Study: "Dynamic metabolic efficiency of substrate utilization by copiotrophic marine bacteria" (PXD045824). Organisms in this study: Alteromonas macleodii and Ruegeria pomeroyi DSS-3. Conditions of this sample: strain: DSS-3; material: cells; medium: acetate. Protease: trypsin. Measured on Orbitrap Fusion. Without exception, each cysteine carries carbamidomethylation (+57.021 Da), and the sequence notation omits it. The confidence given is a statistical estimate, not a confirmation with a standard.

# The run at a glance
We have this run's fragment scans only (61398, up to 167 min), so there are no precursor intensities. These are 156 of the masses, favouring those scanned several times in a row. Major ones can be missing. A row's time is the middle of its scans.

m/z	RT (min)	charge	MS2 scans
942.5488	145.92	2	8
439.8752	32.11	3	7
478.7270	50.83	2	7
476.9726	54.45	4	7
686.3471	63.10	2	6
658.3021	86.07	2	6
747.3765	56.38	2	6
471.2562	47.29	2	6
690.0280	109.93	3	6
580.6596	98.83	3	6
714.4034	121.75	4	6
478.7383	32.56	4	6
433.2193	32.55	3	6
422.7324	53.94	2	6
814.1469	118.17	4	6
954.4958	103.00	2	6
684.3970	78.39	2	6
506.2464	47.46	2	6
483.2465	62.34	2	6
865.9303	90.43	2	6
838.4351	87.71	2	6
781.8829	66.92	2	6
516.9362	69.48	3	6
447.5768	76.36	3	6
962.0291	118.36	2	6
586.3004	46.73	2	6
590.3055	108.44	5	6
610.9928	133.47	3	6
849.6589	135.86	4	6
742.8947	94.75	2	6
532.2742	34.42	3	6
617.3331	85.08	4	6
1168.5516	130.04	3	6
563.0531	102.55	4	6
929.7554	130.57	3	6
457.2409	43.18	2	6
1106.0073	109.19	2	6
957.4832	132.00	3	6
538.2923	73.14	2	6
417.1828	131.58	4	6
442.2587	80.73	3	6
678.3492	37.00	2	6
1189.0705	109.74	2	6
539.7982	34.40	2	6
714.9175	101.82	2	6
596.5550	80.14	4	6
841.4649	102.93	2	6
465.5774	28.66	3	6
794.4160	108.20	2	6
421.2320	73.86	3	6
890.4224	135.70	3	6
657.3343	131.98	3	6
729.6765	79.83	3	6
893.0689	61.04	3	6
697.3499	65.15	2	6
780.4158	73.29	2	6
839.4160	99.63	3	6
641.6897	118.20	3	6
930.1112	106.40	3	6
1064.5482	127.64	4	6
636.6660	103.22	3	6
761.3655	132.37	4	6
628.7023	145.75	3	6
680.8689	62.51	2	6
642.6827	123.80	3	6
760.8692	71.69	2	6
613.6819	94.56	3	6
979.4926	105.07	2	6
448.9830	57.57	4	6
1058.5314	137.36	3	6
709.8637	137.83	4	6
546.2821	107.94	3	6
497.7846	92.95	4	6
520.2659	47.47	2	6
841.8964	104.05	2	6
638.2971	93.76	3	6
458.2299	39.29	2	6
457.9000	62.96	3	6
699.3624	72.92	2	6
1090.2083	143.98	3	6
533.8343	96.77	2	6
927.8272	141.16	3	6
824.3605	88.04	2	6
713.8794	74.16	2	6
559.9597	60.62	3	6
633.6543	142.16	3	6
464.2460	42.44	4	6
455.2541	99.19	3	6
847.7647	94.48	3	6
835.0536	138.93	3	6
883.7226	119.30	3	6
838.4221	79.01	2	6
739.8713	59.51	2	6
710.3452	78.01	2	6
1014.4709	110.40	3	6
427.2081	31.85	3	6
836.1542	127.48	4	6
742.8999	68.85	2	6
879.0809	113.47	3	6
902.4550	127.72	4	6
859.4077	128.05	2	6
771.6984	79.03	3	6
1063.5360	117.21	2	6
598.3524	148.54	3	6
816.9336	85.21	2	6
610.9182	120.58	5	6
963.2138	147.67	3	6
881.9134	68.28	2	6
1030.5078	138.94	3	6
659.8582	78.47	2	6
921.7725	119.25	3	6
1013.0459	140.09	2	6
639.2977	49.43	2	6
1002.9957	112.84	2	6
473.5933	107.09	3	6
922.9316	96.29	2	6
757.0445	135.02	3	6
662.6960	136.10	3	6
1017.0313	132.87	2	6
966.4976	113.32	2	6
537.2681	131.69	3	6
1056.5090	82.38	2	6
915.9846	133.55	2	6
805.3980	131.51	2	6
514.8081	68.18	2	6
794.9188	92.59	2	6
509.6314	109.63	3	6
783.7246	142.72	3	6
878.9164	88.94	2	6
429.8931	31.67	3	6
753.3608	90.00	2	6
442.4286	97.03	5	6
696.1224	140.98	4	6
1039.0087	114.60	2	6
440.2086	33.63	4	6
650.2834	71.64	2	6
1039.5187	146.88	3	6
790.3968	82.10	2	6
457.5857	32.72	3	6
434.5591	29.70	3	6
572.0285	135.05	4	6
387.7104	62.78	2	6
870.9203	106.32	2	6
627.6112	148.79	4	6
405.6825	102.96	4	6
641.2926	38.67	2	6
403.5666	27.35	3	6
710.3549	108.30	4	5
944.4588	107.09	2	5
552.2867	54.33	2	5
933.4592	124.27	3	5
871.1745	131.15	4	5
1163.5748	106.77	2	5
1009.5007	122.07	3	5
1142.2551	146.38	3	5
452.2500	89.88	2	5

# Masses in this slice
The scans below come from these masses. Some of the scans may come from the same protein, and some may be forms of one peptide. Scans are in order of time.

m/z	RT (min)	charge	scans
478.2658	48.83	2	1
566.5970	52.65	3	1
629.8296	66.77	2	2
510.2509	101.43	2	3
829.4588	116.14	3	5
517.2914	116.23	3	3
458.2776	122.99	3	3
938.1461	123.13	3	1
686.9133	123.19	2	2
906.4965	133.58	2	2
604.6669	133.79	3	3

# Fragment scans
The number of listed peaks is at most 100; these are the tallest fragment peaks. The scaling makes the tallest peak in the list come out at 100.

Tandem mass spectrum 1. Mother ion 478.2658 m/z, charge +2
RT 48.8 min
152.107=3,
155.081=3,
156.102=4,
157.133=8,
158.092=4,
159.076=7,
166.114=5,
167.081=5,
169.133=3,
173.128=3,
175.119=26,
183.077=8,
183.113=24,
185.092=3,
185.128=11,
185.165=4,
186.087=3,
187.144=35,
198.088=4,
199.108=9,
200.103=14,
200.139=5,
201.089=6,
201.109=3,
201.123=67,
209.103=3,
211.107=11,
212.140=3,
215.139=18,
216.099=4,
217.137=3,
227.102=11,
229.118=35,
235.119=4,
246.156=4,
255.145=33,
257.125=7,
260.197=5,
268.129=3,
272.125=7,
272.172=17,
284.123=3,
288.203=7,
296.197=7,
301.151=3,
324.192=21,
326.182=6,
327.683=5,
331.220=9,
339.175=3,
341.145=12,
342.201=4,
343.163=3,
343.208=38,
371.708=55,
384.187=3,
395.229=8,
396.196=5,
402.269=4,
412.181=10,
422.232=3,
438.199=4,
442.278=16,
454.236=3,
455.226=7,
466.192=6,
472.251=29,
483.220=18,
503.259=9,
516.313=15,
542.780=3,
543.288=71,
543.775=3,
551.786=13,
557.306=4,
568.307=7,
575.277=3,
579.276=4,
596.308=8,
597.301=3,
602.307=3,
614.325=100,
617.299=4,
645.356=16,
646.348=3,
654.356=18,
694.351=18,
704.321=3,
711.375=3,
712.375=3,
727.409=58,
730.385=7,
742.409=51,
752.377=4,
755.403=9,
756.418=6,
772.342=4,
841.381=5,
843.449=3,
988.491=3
Interpretation: EVIAAEAPR, probability 99%
From: CobW (SPO2862, Q5LPI6)
Matched peaks:
y1: 175.119
y2: 272.172
y3: 343.208
y4: 472.251
y5: 543.288
y6: 614.325
y7: 727.409
b2: 229.118
b3: 342.201
y1-NH3: 158.092
y2-NH3: 255.145
y3-NH3: 326.182
y4-H2O: 454.236
y4-NH3: 455.226
y6-H2O: 596.308
y6-NH3: 597.301
b2-H2O: 211.107
b3-H2O: 324.192
b4-H2O: 395.229
a2: 201.123
int(IA-CO): 157.133
int(IA): 185.128
int(AAE): 272.125
int(AAEA): 343.163

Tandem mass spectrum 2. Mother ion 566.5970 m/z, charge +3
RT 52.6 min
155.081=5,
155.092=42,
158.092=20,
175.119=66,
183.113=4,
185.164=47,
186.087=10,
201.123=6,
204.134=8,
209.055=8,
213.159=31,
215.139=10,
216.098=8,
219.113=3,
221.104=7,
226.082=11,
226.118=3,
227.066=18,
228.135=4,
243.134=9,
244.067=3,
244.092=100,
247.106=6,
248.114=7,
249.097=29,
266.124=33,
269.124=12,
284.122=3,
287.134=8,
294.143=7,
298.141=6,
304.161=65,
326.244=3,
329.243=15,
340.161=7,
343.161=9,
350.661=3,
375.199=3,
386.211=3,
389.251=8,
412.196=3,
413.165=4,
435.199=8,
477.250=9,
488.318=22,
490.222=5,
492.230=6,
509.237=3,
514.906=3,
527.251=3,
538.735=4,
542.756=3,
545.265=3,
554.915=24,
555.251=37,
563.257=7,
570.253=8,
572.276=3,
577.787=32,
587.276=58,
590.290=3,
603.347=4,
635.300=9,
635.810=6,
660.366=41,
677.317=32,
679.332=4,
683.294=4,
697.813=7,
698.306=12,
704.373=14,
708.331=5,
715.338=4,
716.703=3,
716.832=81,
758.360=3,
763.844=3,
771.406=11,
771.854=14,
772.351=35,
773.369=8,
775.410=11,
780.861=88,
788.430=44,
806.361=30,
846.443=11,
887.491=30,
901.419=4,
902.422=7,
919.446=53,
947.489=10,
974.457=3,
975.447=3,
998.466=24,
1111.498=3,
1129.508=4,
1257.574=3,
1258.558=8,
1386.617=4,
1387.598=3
Interpretation: HQYDRPWQPGEER, probability 99%
From: CobW (SPO2862, Q5LPI6)
Matched peaks:
y1: 175.119
y2: 304.161
y4: 490.222
y5: 587.276
y5++: 294.143
y6: 715.338
y7: 901.419
y8: 998.466
y9++: 577.787
y10++: 635.300
y11++: 716.832
y12++: 780.861
b2: 266.124
b5++: 350.661
b7++: 492.230
b8: 1111.498
b11++: 697.813
y1-NH3: 158.092
y2-NH3: 287.134
y5-NH3: 570.253
y6-NH3: 698.306
y12-H2O++: 771.854
y12-NH3++: 772.351
b2-H2O: 248.114
b2-NH3: 249.097
b5-NH3: 683.294
int(PG): 155.081
int(QP): 226.118
int(PGE): 284.122
int(PWQ): 412.196
int(PGEE): 413.165
int(YDR): 435.199
int(QYDR): 563.257
Likely co-fragmented peptide: DQVQGDVTIR [z=2] - b2 244.092, b3 343.161, y3 389.251, y4 488.318, y5 603.347, y6 660.366, y7 788.430, y8 887.491

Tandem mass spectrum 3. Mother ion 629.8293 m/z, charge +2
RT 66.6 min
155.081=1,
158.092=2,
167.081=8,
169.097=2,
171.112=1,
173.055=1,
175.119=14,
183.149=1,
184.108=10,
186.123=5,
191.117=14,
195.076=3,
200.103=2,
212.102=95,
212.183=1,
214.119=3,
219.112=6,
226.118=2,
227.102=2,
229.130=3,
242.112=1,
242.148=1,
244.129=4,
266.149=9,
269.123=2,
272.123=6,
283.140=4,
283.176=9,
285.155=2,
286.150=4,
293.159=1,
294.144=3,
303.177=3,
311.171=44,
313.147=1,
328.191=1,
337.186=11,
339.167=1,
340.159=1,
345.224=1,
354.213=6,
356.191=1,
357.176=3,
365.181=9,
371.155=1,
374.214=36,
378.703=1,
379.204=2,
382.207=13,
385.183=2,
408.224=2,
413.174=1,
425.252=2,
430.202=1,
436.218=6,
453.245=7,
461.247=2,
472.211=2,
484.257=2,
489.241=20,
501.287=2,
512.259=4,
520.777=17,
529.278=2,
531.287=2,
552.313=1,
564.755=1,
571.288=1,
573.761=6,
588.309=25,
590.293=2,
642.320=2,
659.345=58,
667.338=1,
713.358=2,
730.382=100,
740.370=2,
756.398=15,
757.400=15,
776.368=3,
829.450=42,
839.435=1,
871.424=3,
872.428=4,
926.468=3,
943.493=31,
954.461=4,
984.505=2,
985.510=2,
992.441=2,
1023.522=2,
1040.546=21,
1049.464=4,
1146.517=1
Interpretation: FAPNVAAVDAQR, probability 99%
From: CobW (SPO2862, Q5LPI6)
Matched peaks:
y1: 175.119
y2: 303.177
y3: 374.214
y4: 489.241
y5: 588.309
y6: 659.345
y7: 730.382
y8: 829.450
y9: 943.493
y10: 1040.546
y10++: 520.777
b2: 219.112
b5: 529.278
y1-NH3: 158.092
y2-NH3: 286.150
y4-NH3: 472.211
y6-NH3: 642.320
y7-NH3: 713.358
y9-NH3: 926.468
y10-NH3: 1023.522
a2: 191.117
int(AP): 169.097
int(VA): 171.112
int(PN-CO): 184.108
int(NV-CO): 186.123
int(AQ): 200.103
int(PN): 212.102
int(NV): 214.119
int(VAA): 242.148
int(APN): 283.140
int(NVA): 285.155
int(PNV): 311.171
int(NVAA): 356.191
int(AAVD): 357.176
int(APNV): 382.207
int(PNVAA): 453.245
int(PNVAAV): 552.313

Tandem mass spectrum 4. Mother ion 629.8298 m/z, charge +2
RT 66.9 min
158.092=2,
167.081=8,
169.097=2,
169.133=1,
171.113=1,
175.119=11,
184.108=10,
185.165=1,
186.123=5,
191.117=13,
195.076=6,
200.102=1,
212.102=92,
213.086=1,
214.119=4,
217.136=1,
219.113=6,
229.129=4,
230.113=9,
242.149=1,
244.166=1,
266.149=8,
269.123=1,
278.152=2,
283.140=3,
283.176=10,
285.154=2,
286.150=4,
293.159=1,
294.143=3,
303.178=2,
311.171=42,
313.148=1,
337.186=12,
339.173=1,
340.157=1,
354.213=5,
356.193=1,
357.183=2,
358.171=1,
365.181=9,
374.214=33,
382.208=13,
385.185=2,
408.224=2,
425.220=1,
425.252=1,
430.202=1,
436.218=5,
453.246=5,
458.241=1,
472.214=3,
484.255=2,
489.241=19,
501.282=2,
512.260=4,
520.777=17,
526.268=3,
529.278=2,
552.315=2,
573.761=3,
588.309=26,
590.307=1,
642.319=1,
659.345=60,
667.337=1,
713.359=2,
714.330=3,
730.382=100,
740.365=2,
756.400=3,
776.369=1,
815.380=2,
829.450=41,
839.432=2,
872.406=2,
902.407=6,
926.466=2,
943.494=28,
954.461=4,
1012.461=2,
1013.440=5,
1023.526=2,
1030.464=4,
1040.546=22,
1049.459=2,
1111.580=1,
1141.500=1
The same precursor as scan 3 and at about the same time. The peaks in common include scan 3's y4, y5, y6, y7, y8, y9, y10 and y10++.
Interpretation: FAPNVAAVDAQR, probability 99%
From: CobW (SPO2862, Q5LPI6)
Matched peaks:
y1: 175.119
y2: 303.178
y3: 374.214
y4: 489.241
y5: 588.309
y6: 659.345
y7: 730.382
y8: 829.450
y9: 943.494
y10: 1040.546
y10++: 520.777
y11: 1111.580
b2: 219.113
b5: 529.278
y1-NH3: 158.092
y2-NH3: 286.150
y4-NH3: 472.214
y6-NH3: 642.319
y7-NH3: 713.359
y9-NH3: 926.466
y10-NH3: 1023.526
a2: 191.117
a5: 501.282
int(AP): 169.097
int(VA): 171.113
int(PN-CO): 184.108
int(NV-CO): 186.123
int(AQ): 200.102
int(PN): 212.102
int(NV): 214.119
int(VAA): 242.149
int(APN): 283.140
int(NVA): 285.154
int(PNV): 311.171
int(NVAA): 356.193
int(APNV): 382.208
int(PNVAA): 453.246
int(PNVAAV): 552.315

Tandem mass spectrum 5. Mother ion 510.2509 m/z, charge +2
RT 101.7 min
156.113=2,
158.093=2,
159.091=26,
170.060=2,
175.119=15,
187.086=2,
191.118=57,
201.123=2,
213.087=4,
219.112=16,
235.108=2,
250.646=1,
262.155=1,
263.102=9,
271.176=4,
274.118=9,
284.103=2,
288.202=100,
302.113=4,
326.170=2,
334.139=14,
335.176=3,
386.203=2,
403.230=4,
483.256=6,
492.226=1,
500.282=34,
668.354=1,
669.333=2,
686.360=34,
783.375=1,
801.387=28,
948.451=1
Interpretation: AFDWPDIR, probability 99%
From: CobW (SPO2862, Q5LPI6)
Matched peaks:
y1: 175.119
y2: 288.202
y3: 403.230
y4: 500.282
y4++: 250.646
y5: 686.360
y6: 801.387
y7: 948.451
b2: 219.112
b3: 334.139
y1-NH3: 158.093
y2-NH3: 271.176
y3-NH3: 386.203
y4-NH3: 483.256
y5-H2O: 668.354
y5-NH3: 669.333
y6-H2O: 783.375
a2: 191.118
int(PD): 213.087
int(FD-CO): 235.108
int(FD): 263.102
int(DW-CO): 274.118
int(DW): 302.113
int(PDI): 326.170
imm W: 159.091

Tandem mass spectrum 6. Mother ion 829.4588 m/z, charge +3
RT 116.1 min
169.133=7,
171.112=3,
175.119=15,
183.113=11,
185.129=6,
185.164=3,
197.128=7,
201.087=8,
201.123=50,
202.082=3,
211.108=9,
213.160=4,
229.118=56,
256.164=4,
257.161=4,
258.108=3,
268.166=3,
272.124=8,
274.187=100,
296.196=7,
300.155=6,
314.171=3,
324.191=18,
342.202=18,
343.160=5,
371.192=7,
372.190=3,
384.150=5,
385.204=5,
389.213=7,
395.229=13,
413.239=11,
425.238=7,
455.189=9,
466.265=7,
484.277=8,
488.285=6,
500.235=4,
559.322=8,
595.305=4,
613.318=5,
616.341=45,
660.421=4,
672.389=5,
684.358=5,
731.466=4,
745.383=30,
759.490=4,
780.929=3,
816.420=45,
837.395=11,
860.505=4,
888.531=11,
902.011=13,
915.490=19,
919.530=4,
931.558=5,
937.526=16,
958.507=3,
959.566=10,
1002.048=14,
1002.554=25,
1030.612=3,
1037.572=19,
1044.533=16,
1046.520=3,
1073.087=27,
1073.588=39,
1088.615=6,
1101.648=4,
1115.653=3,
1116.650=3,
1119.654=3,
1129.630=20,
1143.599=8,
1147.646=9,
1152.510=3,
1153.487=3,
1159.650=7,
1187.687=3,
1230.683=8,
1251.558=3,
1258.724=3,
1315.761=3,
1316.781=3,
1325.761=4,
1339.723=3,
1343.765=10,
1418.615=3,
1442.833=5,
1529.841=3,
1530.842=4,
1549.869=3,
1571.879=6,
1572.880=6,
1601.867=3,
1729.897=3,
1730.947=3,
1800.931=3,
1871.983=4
Against scan 1, this peptide measures about 1530.84 Da heavier. Shared peaks include scan 1's b2, b3 and y1.
Interpretation: EVIAAEAPRPLPVVEVAEGAVDVR, probability 99%
From: CobW (SPO2862, Q5LPI6)
Matched peaks:
y1: 175.119
y2: 274.187
y3: 389.213
y4: 488.285
y5: 559.322
y6: 616.341
y7: 745.383
y8: 816.420
y9: 915.490
y10: 1044.533
y11: 1143.599
y13: 1339.723
y15: 1549.869
y17++: 902.011
y19++: 1002.048
y20++: 1037.572
y21++: 1073.087
y22++: 1129.630
b2: 229.118
b3: 342.202
b4: 413.239
b5: 484.277
b6: 613.318
b7: 684.358
b11: 1147.646
b13: 1343.765
b13++: 672.389
b14: 1442.833
b15: 1571.879
y2-NH3: 257.161
y3-NH3: 372.190
b2-H2O: 211.108
b3-H2O: 324.191
b4-H2O: 395.229
b5-H2O: 466.265
b6-H2O: 595.305
b13-H2O: 1325.761
a2: 201.123
a11: 1119.654
int(PV-CO): 169.133
int(VA): 171.112
int(IA): 185.129
int(VI-CO): 185.164
int(PV): 197.128
int(AE): 201.087
int(VI): 213.160
int(IAA): 256.164
int(AEG): 258.108
int(AAE): 272.124
int(PVV): 296.196
int(EVA): 300.155
int(VDV): 314.171
int(AAEA): 343.160
int(PVVE): 425.238
int(PRPLPV): 660.421
y19++ isotope: 1002.554
y21++ isotope: 1073.588
b15 isotope: 1572.880

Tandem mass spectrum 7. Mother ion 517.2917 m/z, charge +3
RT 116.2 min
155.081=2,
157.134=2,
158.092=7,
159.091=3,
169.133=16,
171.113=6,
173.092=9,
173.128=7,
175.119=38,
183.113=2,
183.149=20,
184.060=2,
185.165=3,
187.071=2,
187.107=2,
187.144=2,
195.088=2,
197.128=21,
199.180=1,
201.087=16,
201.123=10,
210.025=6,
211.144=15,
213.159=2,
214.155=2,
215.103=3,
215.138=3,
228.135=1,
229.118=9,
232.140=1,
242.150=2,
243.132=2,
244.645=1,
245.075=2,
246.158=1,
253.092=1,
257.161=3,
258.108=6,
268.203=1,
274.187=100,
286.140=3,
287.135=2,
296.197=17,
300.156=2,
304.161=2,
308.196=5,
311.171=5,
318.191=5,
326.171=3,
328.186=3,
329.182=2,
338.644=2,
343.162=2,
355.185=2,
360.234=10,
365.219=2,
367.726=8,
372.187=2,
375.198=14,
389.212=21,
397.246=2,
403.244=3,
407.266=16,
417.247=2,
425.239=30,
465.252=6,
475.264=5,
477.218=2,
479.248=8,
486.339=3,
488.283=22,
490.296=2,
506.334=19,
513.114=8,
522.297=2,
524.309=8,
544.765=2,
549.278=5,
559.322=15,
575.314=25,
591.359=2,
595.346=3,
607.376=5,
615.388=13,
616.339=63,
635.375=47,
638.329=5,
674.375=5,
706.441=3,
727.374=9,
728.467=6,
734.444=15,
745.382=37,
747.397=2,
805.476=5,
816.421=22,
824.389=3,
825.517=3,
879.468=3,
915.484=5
Compared with scan 6, this peptide measures about 936.50 Da lighter. Shared peaks include that scan's y2, y3, y4, y5, y6, y7, y8 and y9. Shifted by that mass: that scan's b11 to 211.144 (b2 here), b13 to 407.266 (b4 here), b14 to 506.334 (b5 here), b15 to 635.375 (b6 here).
Interpretation: PLPVVEVAEGAVDVR, probability 99%
From: CobW (SPO2862, Q5LPI6)
Matched peaks:
y1: 175.119
y2: 274.187
y3: 389.212
y4: 488.283
y4++: 244.645
y5: 559.322
y6: 616.339
y7: 745.382
y8: 816.421
y9: 915.484
b2: 211.144
b3: 308.196
b4: 407.266
b5: 506.334
b6: 635.375
b7: 734.444
b8: 805.476
y1-NH3: 158.092
y2-NH3: 257.161
y3-NH3: 372.187
y7-H2O: 727.374
a2: 183.149
a6: 607.376
int(PV-CO): 169.133
int(VA): 171.113
int(AE-CO): 173.092
int(EG): 187.071
int(VD-CO): 187.107
int(PV): 197.128
int(AE): 201.087
int(VE-CO): 201.123
int(VD): 215.103
int(GAV): 228.135
int(VE): 229.118
int(AEG): 258.108
int(AVD): 286.140
int(PVV): 296.197
int(EVA): 300.156
int(VVE): 328.186
int(GAVD): 343.162
int(PVVE): 425.239
int(PVVEV): 524.309
int(PVVEVA): 595.346

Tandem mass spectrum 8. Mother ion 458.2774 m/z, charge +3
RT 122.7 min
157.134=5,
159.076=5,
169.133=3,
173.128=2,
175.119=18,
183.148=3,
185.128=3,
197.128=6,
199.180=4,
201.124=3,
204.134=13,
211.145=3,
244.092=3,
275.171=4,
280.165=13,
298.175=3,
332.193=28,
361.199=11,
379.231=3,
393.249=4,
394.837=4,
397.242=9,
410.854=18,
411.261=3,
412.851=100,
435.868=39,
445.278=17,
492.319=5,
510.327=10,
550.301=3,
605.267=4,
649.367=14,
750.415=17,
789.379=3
Interpretation: LPVTVITGFLGAGK, probability 99%
From: CobW (SPO2862, Q5LPI6)
Matched peaks:
y2: 204.134
y3: 275.171
y4: 332.193
y5: 445.278
y7: 649.367
y8: 750.415
b2: 211.145
b4: 411.261
b5: 510.327
b4-H2O: 393.249
b5-H2O: 492.319
a2: 183.148
int(PVT-H2O): 280.165
int(PVT): 298.175
int(PVTV): 397.242

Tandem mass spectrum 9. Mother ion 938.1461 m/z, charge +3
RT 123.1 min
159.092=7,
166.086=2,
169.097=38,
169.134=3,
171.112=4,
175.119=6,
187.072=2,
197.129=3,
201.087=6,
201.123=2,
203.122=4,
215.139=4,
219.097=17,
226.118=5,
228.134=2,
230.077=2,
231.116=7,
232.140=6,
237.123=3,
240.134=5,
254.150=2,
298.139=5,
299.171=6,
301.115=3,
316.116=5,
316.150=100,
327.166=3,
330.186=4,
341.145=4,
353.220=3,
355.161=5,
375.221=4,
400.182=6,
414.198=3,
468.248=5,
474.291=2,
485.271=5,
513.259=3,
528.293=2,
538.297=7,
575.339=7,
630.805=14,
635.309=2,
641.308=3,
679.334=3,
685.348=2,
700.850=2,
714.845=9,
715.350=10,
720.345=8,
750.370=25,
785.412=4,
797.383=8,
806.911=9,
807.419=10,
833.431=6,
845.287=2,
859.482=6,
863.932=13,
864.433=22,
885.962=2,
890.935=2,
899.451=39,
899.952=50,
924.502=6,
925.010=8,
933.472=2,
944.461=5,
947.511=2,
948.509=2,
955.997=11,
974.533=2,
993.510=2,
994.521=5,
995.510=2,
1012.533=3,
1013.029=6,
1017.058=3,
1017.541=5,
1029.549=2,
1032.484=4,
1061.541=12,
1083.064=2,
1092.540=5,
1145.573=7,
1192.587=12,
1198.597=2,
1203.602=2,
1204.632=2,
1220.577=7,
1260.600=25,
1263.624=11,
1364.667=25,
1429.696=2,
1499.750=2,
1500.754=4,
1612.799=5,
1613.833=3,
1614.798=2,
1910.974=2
Interpretation: MVVIAEHHDIDPAAINAILTGVSEPAE, probability 99%
From: CobW (SPO2862, Q5LPI6)
Matched peaks:
y2: 219.097
y3: 316.150
b2: 231.116
b3: 330.186
b9: 1032.484
b10: 1145.573
b11: 1260.600
b11++: 630.805
b12++: 679.334
b13++: 714.845
b14++: 750.370
b15: 1612.799
b15++: 806.911
b16++: 863.932
b17++: 899.451
b18: 1910.974
b18++: 955.997
b19++: 1012.533
y2-H2O: 201.087
y3-H2O: 298.139
b17-NH3++: 890.935
b21-NH3++: 1083.064
a2: 203.122
int(PA): 169.097
int(LT-H2O): 197.129
int(LT): 215.139
int(IN): 228.134
int(PAA): 240.134
int(AIN): 299.171
int(PAAI): 353.220
int(DPAA): 355.161
int(PAAINA): 538.297
b13++ isotope: 715.350
b15++ isotope: 807.419
b16++ isotope: 864.433
b17++ isotope: 899.952
b19++ isotope: 1013.029

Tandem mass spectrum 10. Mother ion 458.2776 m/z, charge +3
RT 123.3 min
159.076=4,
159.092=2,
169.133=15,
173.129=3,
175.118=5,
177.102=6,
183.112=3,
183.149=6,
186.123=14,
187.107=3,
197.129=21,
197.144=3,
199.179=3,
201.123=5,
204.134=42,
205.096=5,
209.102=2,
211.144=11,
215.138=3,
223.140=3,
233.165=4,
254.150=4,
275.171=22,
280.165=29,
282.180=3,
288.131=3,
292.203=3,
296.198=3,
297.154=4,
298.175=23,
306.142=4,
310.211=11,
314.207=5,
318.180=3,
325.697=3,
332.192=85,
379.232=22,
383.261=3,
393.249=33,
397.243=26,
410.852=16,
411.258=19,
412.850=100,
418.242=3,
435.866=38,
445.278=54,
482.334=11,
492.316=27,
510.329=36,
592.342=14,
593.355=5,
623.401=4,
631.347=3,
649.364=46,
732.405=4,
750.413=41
The same precursor as scan 8. Shared peaks include that scan's b4, b5, y2, y3, y4, y5, y7 and y8.
Interpretation: LPVTVITGFLGAGK, probability 99%
From: CobW (SPO2862, Q5LPI6)
Matched peaks:
y2: 204.134
y3: 275.171
y4: 332.192
y5: 445.278
y5++: 223.140
y6: 592.342
y7: 649.364
y8: 750.413
b2: 211.144
b3: 310.211
b4: 411.258
b5: 510.329
y2-H2O: 186.123
y2-NH3: 187.107
y8-H2O: 732.405
b3-H2O: 292.203
b4-H2O: 393.249
b5-H2O: 492.316
a2: 183.149
a4: 383.261
a5: 482.334
int(TG): 159.076
int(PV-CO): 169.133
int(VT-CO): 173.129
int(GF-CO): 177.102
int(VT-H2O): 183.112
int(PV): 197.129
int(VT): 201.123
int(GF): 205.096
int(IT): 215.138
int(PVT-H2O): 280.165
int(TGF-H2O): 288.131
int(TVI-H2O): 296.198
int(PVT): 298.175
int(TGF): 306.142
int(TVI): 314.207
int(GFL): 318.180
int(PVTV): 397.243

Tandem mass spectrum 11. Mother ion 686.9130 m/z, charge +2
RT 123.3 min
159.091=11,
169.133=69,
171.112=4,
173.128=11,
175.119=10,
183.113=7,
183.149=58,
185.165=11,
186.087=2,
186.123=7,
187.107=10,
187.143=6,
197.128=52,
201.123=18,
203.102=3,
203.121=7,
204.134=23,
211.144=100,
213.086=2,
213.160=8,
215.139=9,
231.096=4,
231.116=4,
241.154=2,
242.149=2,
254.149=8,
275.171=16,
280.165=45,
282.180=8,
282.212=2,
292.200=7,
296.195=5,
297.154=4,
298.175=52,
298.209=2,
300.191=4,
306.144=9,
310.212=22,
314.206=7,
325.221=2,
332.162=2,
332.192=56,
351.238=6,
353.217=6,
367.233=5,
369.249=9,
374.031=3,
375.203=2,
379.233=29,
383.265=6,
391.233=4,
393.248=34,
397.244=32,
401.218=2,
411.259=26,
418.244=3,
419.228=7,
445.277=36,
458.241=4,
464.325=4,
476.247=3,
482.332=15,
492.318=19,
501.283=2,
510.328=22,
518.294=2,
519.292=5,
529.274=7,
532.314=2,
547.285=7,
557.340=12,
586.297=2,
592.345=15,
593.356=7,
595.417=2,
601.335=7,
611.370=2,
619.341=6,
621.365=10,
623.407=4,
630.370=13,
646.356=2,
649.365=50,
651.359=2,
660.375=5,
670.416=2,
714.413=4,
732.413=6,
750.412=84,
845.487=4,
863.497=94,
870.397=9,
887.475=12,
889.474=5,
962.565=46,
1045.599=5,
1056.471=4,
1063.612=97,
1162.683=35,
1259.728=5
Same neutral mass as scan 10, in a different charge state and at about the same time. Shared peaks include that scan's b5, y2, y3, y4, y5, y6, y7 and y8.
Interpretation: LPVTVITGFLGAGK, probability 99%
From: CobW (SPO2862, Q5LPI6)
Matched peaks:
y2: 204.134
y3: 275.171
y4: 332.192
y5: 445.277
y6: 592.345
y7: 649.365
y8: 750.412
y9: 863.497
y10: 962.565
y11: 1063.612
y11++: 532.314
y12: 1162.683
y13: 1259.728
y13++: 630.370
b2: 211.144
b3: 310.212
b4: 411.259
b5: 510.328
b6: 623.407
y2-H2O: 186.123
y2-NH3: 187.107
y9-H2O: 845.487
y11-H2O: 1045.599
y13-H2O++: 621.365
b3-H2O: 292.200
b4-H2O: 393.248
b5-H2O: 492.318
a2: 183.149
a4: 383.265
a5: 482.332
a6: 595.417
int(PV-CO): 169.133
int(LG): 171.112
int(VT-CO): 173.128
int(VT-H2O): 183.113
int(VI-CO): 185.165
int(GAG): 186.087
int(IT-CO): 187.143
int(PV): 197.128
int(VT): 201.123
int(VI): 213.160
int(IT): 215.139
int(LGA): 242.149
int(PVT-H2O): 280.165
int(VTV-H2O): 282.180
int(TVI-H2O): 296.195
int(PVT): 298.175
int(VTV): 300.191
int(TGF): 306.144
int(TVI): 314.206
int(GFLG): 375.203
int(PVTV): 397.244
int(ITGF): 419.228
Likely co-fragmented peptide: DRGPDVTEWLGCLPLATR [z=3] - y1 175.119, y5 557.340, b8 870.397, y8 887.475, b9 1056.471

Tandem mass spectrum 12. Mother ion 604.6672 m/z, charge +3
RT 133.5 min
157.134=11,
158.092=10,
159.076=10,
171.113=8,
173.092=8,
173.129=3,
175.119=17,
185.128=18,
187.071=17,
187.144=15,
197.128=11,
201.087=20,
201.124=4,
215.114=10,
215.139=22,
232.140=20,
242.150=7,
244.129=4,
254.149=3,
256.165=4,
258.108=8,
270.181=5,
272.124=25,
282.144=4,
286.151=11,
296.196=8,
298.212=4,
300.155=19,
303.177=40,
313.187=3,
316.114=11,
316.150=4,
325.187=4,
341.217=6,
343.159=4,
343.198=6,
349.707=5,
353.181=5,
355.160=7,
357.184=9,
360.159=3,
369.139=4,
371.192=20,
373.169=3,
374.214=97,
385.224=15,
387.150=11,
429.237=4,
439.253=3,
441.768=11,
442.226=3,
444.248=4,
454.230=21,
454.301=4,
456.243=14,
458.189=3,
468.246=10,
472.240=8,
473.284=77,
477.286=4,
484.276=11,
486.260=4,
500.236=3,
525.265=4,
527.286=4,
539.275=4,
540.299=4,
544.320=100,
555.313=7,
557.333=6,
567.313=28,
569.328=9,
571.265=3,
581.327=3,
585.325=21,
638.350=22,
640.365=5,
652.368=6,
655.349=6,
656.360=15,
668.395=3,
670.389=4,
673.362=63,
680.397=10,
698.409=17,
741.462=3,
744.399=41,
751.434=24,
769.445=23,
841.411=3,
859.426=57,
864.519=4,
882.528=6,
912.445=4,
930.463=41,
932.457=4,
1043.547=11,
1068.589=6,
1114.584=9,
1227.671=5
Interpretation: ITVDGVIALADAEAVAAGR, probability 99%
From: CobW (SPO2862, Q5LPI6)
Matched peaks:
y1: 175.119
y2: 232.140
y3: 303.177
y4: 374.214
y5: 473.284
y6: 544.320
y7: 673.362
y8: 744.399
y9: 859.426
y10: 930.463
y11: 1043.547
y12: 1114.584
y13: 1227.671
b2: 215.139
b4: 429.237
b5: 486.260
b6: 585.325
b7: 698.409
b8: 769.445
b9: 882.528
b11: 1068.589
y1-NH3: 158.092
y2-NH3: 215.114
y3-NH3: 286.151
y4-NH3: 357.184
y7-H2O: 655.349
y9-H2O: 841.411
y10-H2O: 912.445
b2-H2O: 197.128
b3-H2O: 296.196
b5-H2O: 468.246
b6-H2O: 567.313
b7-H2O: 680.397
b8-H2O: 751.434
b9-H2O: 864.519
a2: 187.144
int(IA-CO): 157.134
int(AD-CO): 159.076
int(AV): 171.113
int(AE-CO): 173.092
int(TV-CO): 173.129
int(IA): 185.128
int(AD): 187.071
int(AE): 201.087
int(TV): 201.124
int(AVA): 242.150
int(ALA): 256.165
int(ADA): 258.108
int(GVI): 270.181
int(VDG): 272.124
int(IAL): 298.212
int(LAD): 300.155
int(AVAA): 313.187
int(DAE): 316.114
int(TVD): 316.150
int(GVIA): 341.217
int(VDGV): 371.192
int(TVDG): 373.169
int(ADAE): 387.150

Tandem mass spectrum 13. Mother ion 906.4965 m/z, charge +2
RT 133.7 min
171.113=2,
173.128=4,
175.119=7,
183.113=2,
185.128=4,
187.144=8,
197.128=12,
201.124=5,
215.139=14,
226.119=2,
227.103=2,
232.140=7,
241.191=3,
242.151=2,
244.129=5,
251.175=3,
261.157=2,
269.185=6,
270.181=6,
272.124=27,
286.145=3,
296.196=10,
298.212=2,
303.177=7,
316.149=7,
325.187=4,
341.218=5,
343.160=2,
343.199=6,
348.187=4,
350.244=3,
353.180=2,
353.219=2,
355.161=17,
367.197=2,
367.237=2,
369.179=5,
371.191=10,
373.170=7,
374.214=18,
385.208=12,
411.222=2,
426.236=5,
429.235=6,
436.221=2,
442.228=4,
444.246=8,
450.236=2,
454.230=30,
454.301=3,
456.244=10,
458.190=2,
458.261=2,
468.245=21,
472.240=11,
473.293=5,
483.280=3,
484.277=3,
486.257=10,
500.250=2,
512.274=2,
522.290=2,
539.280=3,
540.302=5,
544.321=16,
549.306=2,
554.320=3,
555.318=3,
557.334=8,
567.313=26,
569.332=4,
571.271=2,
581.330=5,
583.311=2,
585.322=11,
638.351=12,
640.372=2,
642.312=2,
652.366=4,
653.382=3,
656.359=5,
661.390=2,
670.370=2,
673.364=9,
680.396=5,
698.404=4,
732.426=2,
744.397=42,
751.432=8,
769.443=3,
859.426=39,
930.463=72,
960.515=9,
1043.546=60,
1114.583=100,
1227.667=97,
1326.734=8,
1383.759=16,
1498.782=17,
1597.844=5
The same neutral mass as scan 12, at another charge and at about the same time. Shared peaks include that scan's y6, y7, y8, y9, y10, y11, y12 and y13.
Interpretation: ITVDGVIALADAEAVAAGR, probability 99%
From: CobW (SPO2862, Q5LPI6)
Matched peaks:
y1: 175.119
y2: 232.140
y3: 303.177
y4: 374.214
y6: 544.321
y7: 673.364
y8: 744.397
y9: 859.426
y10: 930.463
y11: 1043.546
y12: 1114.583
y13: 1227.667
y14: 1326.734
y15: 1383.759
y16: 1498.782
y17: 1597.844
b2: 215.139
b4: 429.235
b5: 486.257
b6: 585.322
b7: 698.404
b8: 769.443
b2-H2O: 197.128
b3-H2O: 296.196
b4-H2O: 411.222
b5-H2O: 468.245
b6-H2O: 567.313
b7-H2O: 680.396
b8-H2O: 751.432
a2: 187.144
a5: 458.261
int(AV): 171.113
int(TV-CO): 173.128
int(TV-H2O): 183.113
int(IA): 185.128
int(TV): 201.124
int(AVA): 242.151
int(GVI): 270.181
int(VDG): 272.124
int(IAL): 298.212
int(TVD): 316.149
int(GVIA): 341.218
int(VDGV): 371.191
int(TVDG): 373.170
int(DGVI): 385.208

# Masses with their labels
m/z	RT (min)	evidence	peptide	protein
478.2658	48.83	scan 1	EVIAAEAPR	CobW (Q5LPI6)
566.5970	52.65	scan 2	HQYDRPWQPGEER	CobW (Q5LPI6)
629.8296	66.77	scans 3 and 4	FAPNVAAVDAQR	CobW (Q5LPI6)
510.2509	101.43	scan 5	AFDWPDIR	CobW (Q5LPI6)
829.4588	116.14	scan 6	EVIAAEAPRPLPVVEVAEGAVDVR	CobW (Q5LPI6)
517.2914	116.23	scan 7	PLPVVEVAEGAVDVR	CobW (Q5LPI6)
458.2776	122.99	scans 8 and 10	LPVTVITGFLGAGK	CobW (Q5LPI6)
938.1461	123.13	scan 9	MVVIAEHHDIDPAAINAILTGVSEPAE	CobW (Q5LPI6)
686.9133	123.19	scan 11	LPVTVITGFLGAGK	CobW (Q5LPI6)
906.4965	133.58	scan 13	ITVDGVIALADAEAVAAGR	CobW (Q5LPI6)
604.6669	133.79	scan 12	ITVDGVIALADAEAVAAGR	CobW (Q5LPI6)

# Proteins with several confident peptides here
- Scans 1, 2, 3, 4, 5, 6, 7, 8, 9, 10, 11, 12 and 13: 9 peptides of CobW (SPO2862, Q5LPI6). These scans cover residues 7-20, 115-122, 125-155, 199-222, 309-321 and 325-351 of its 351 residues.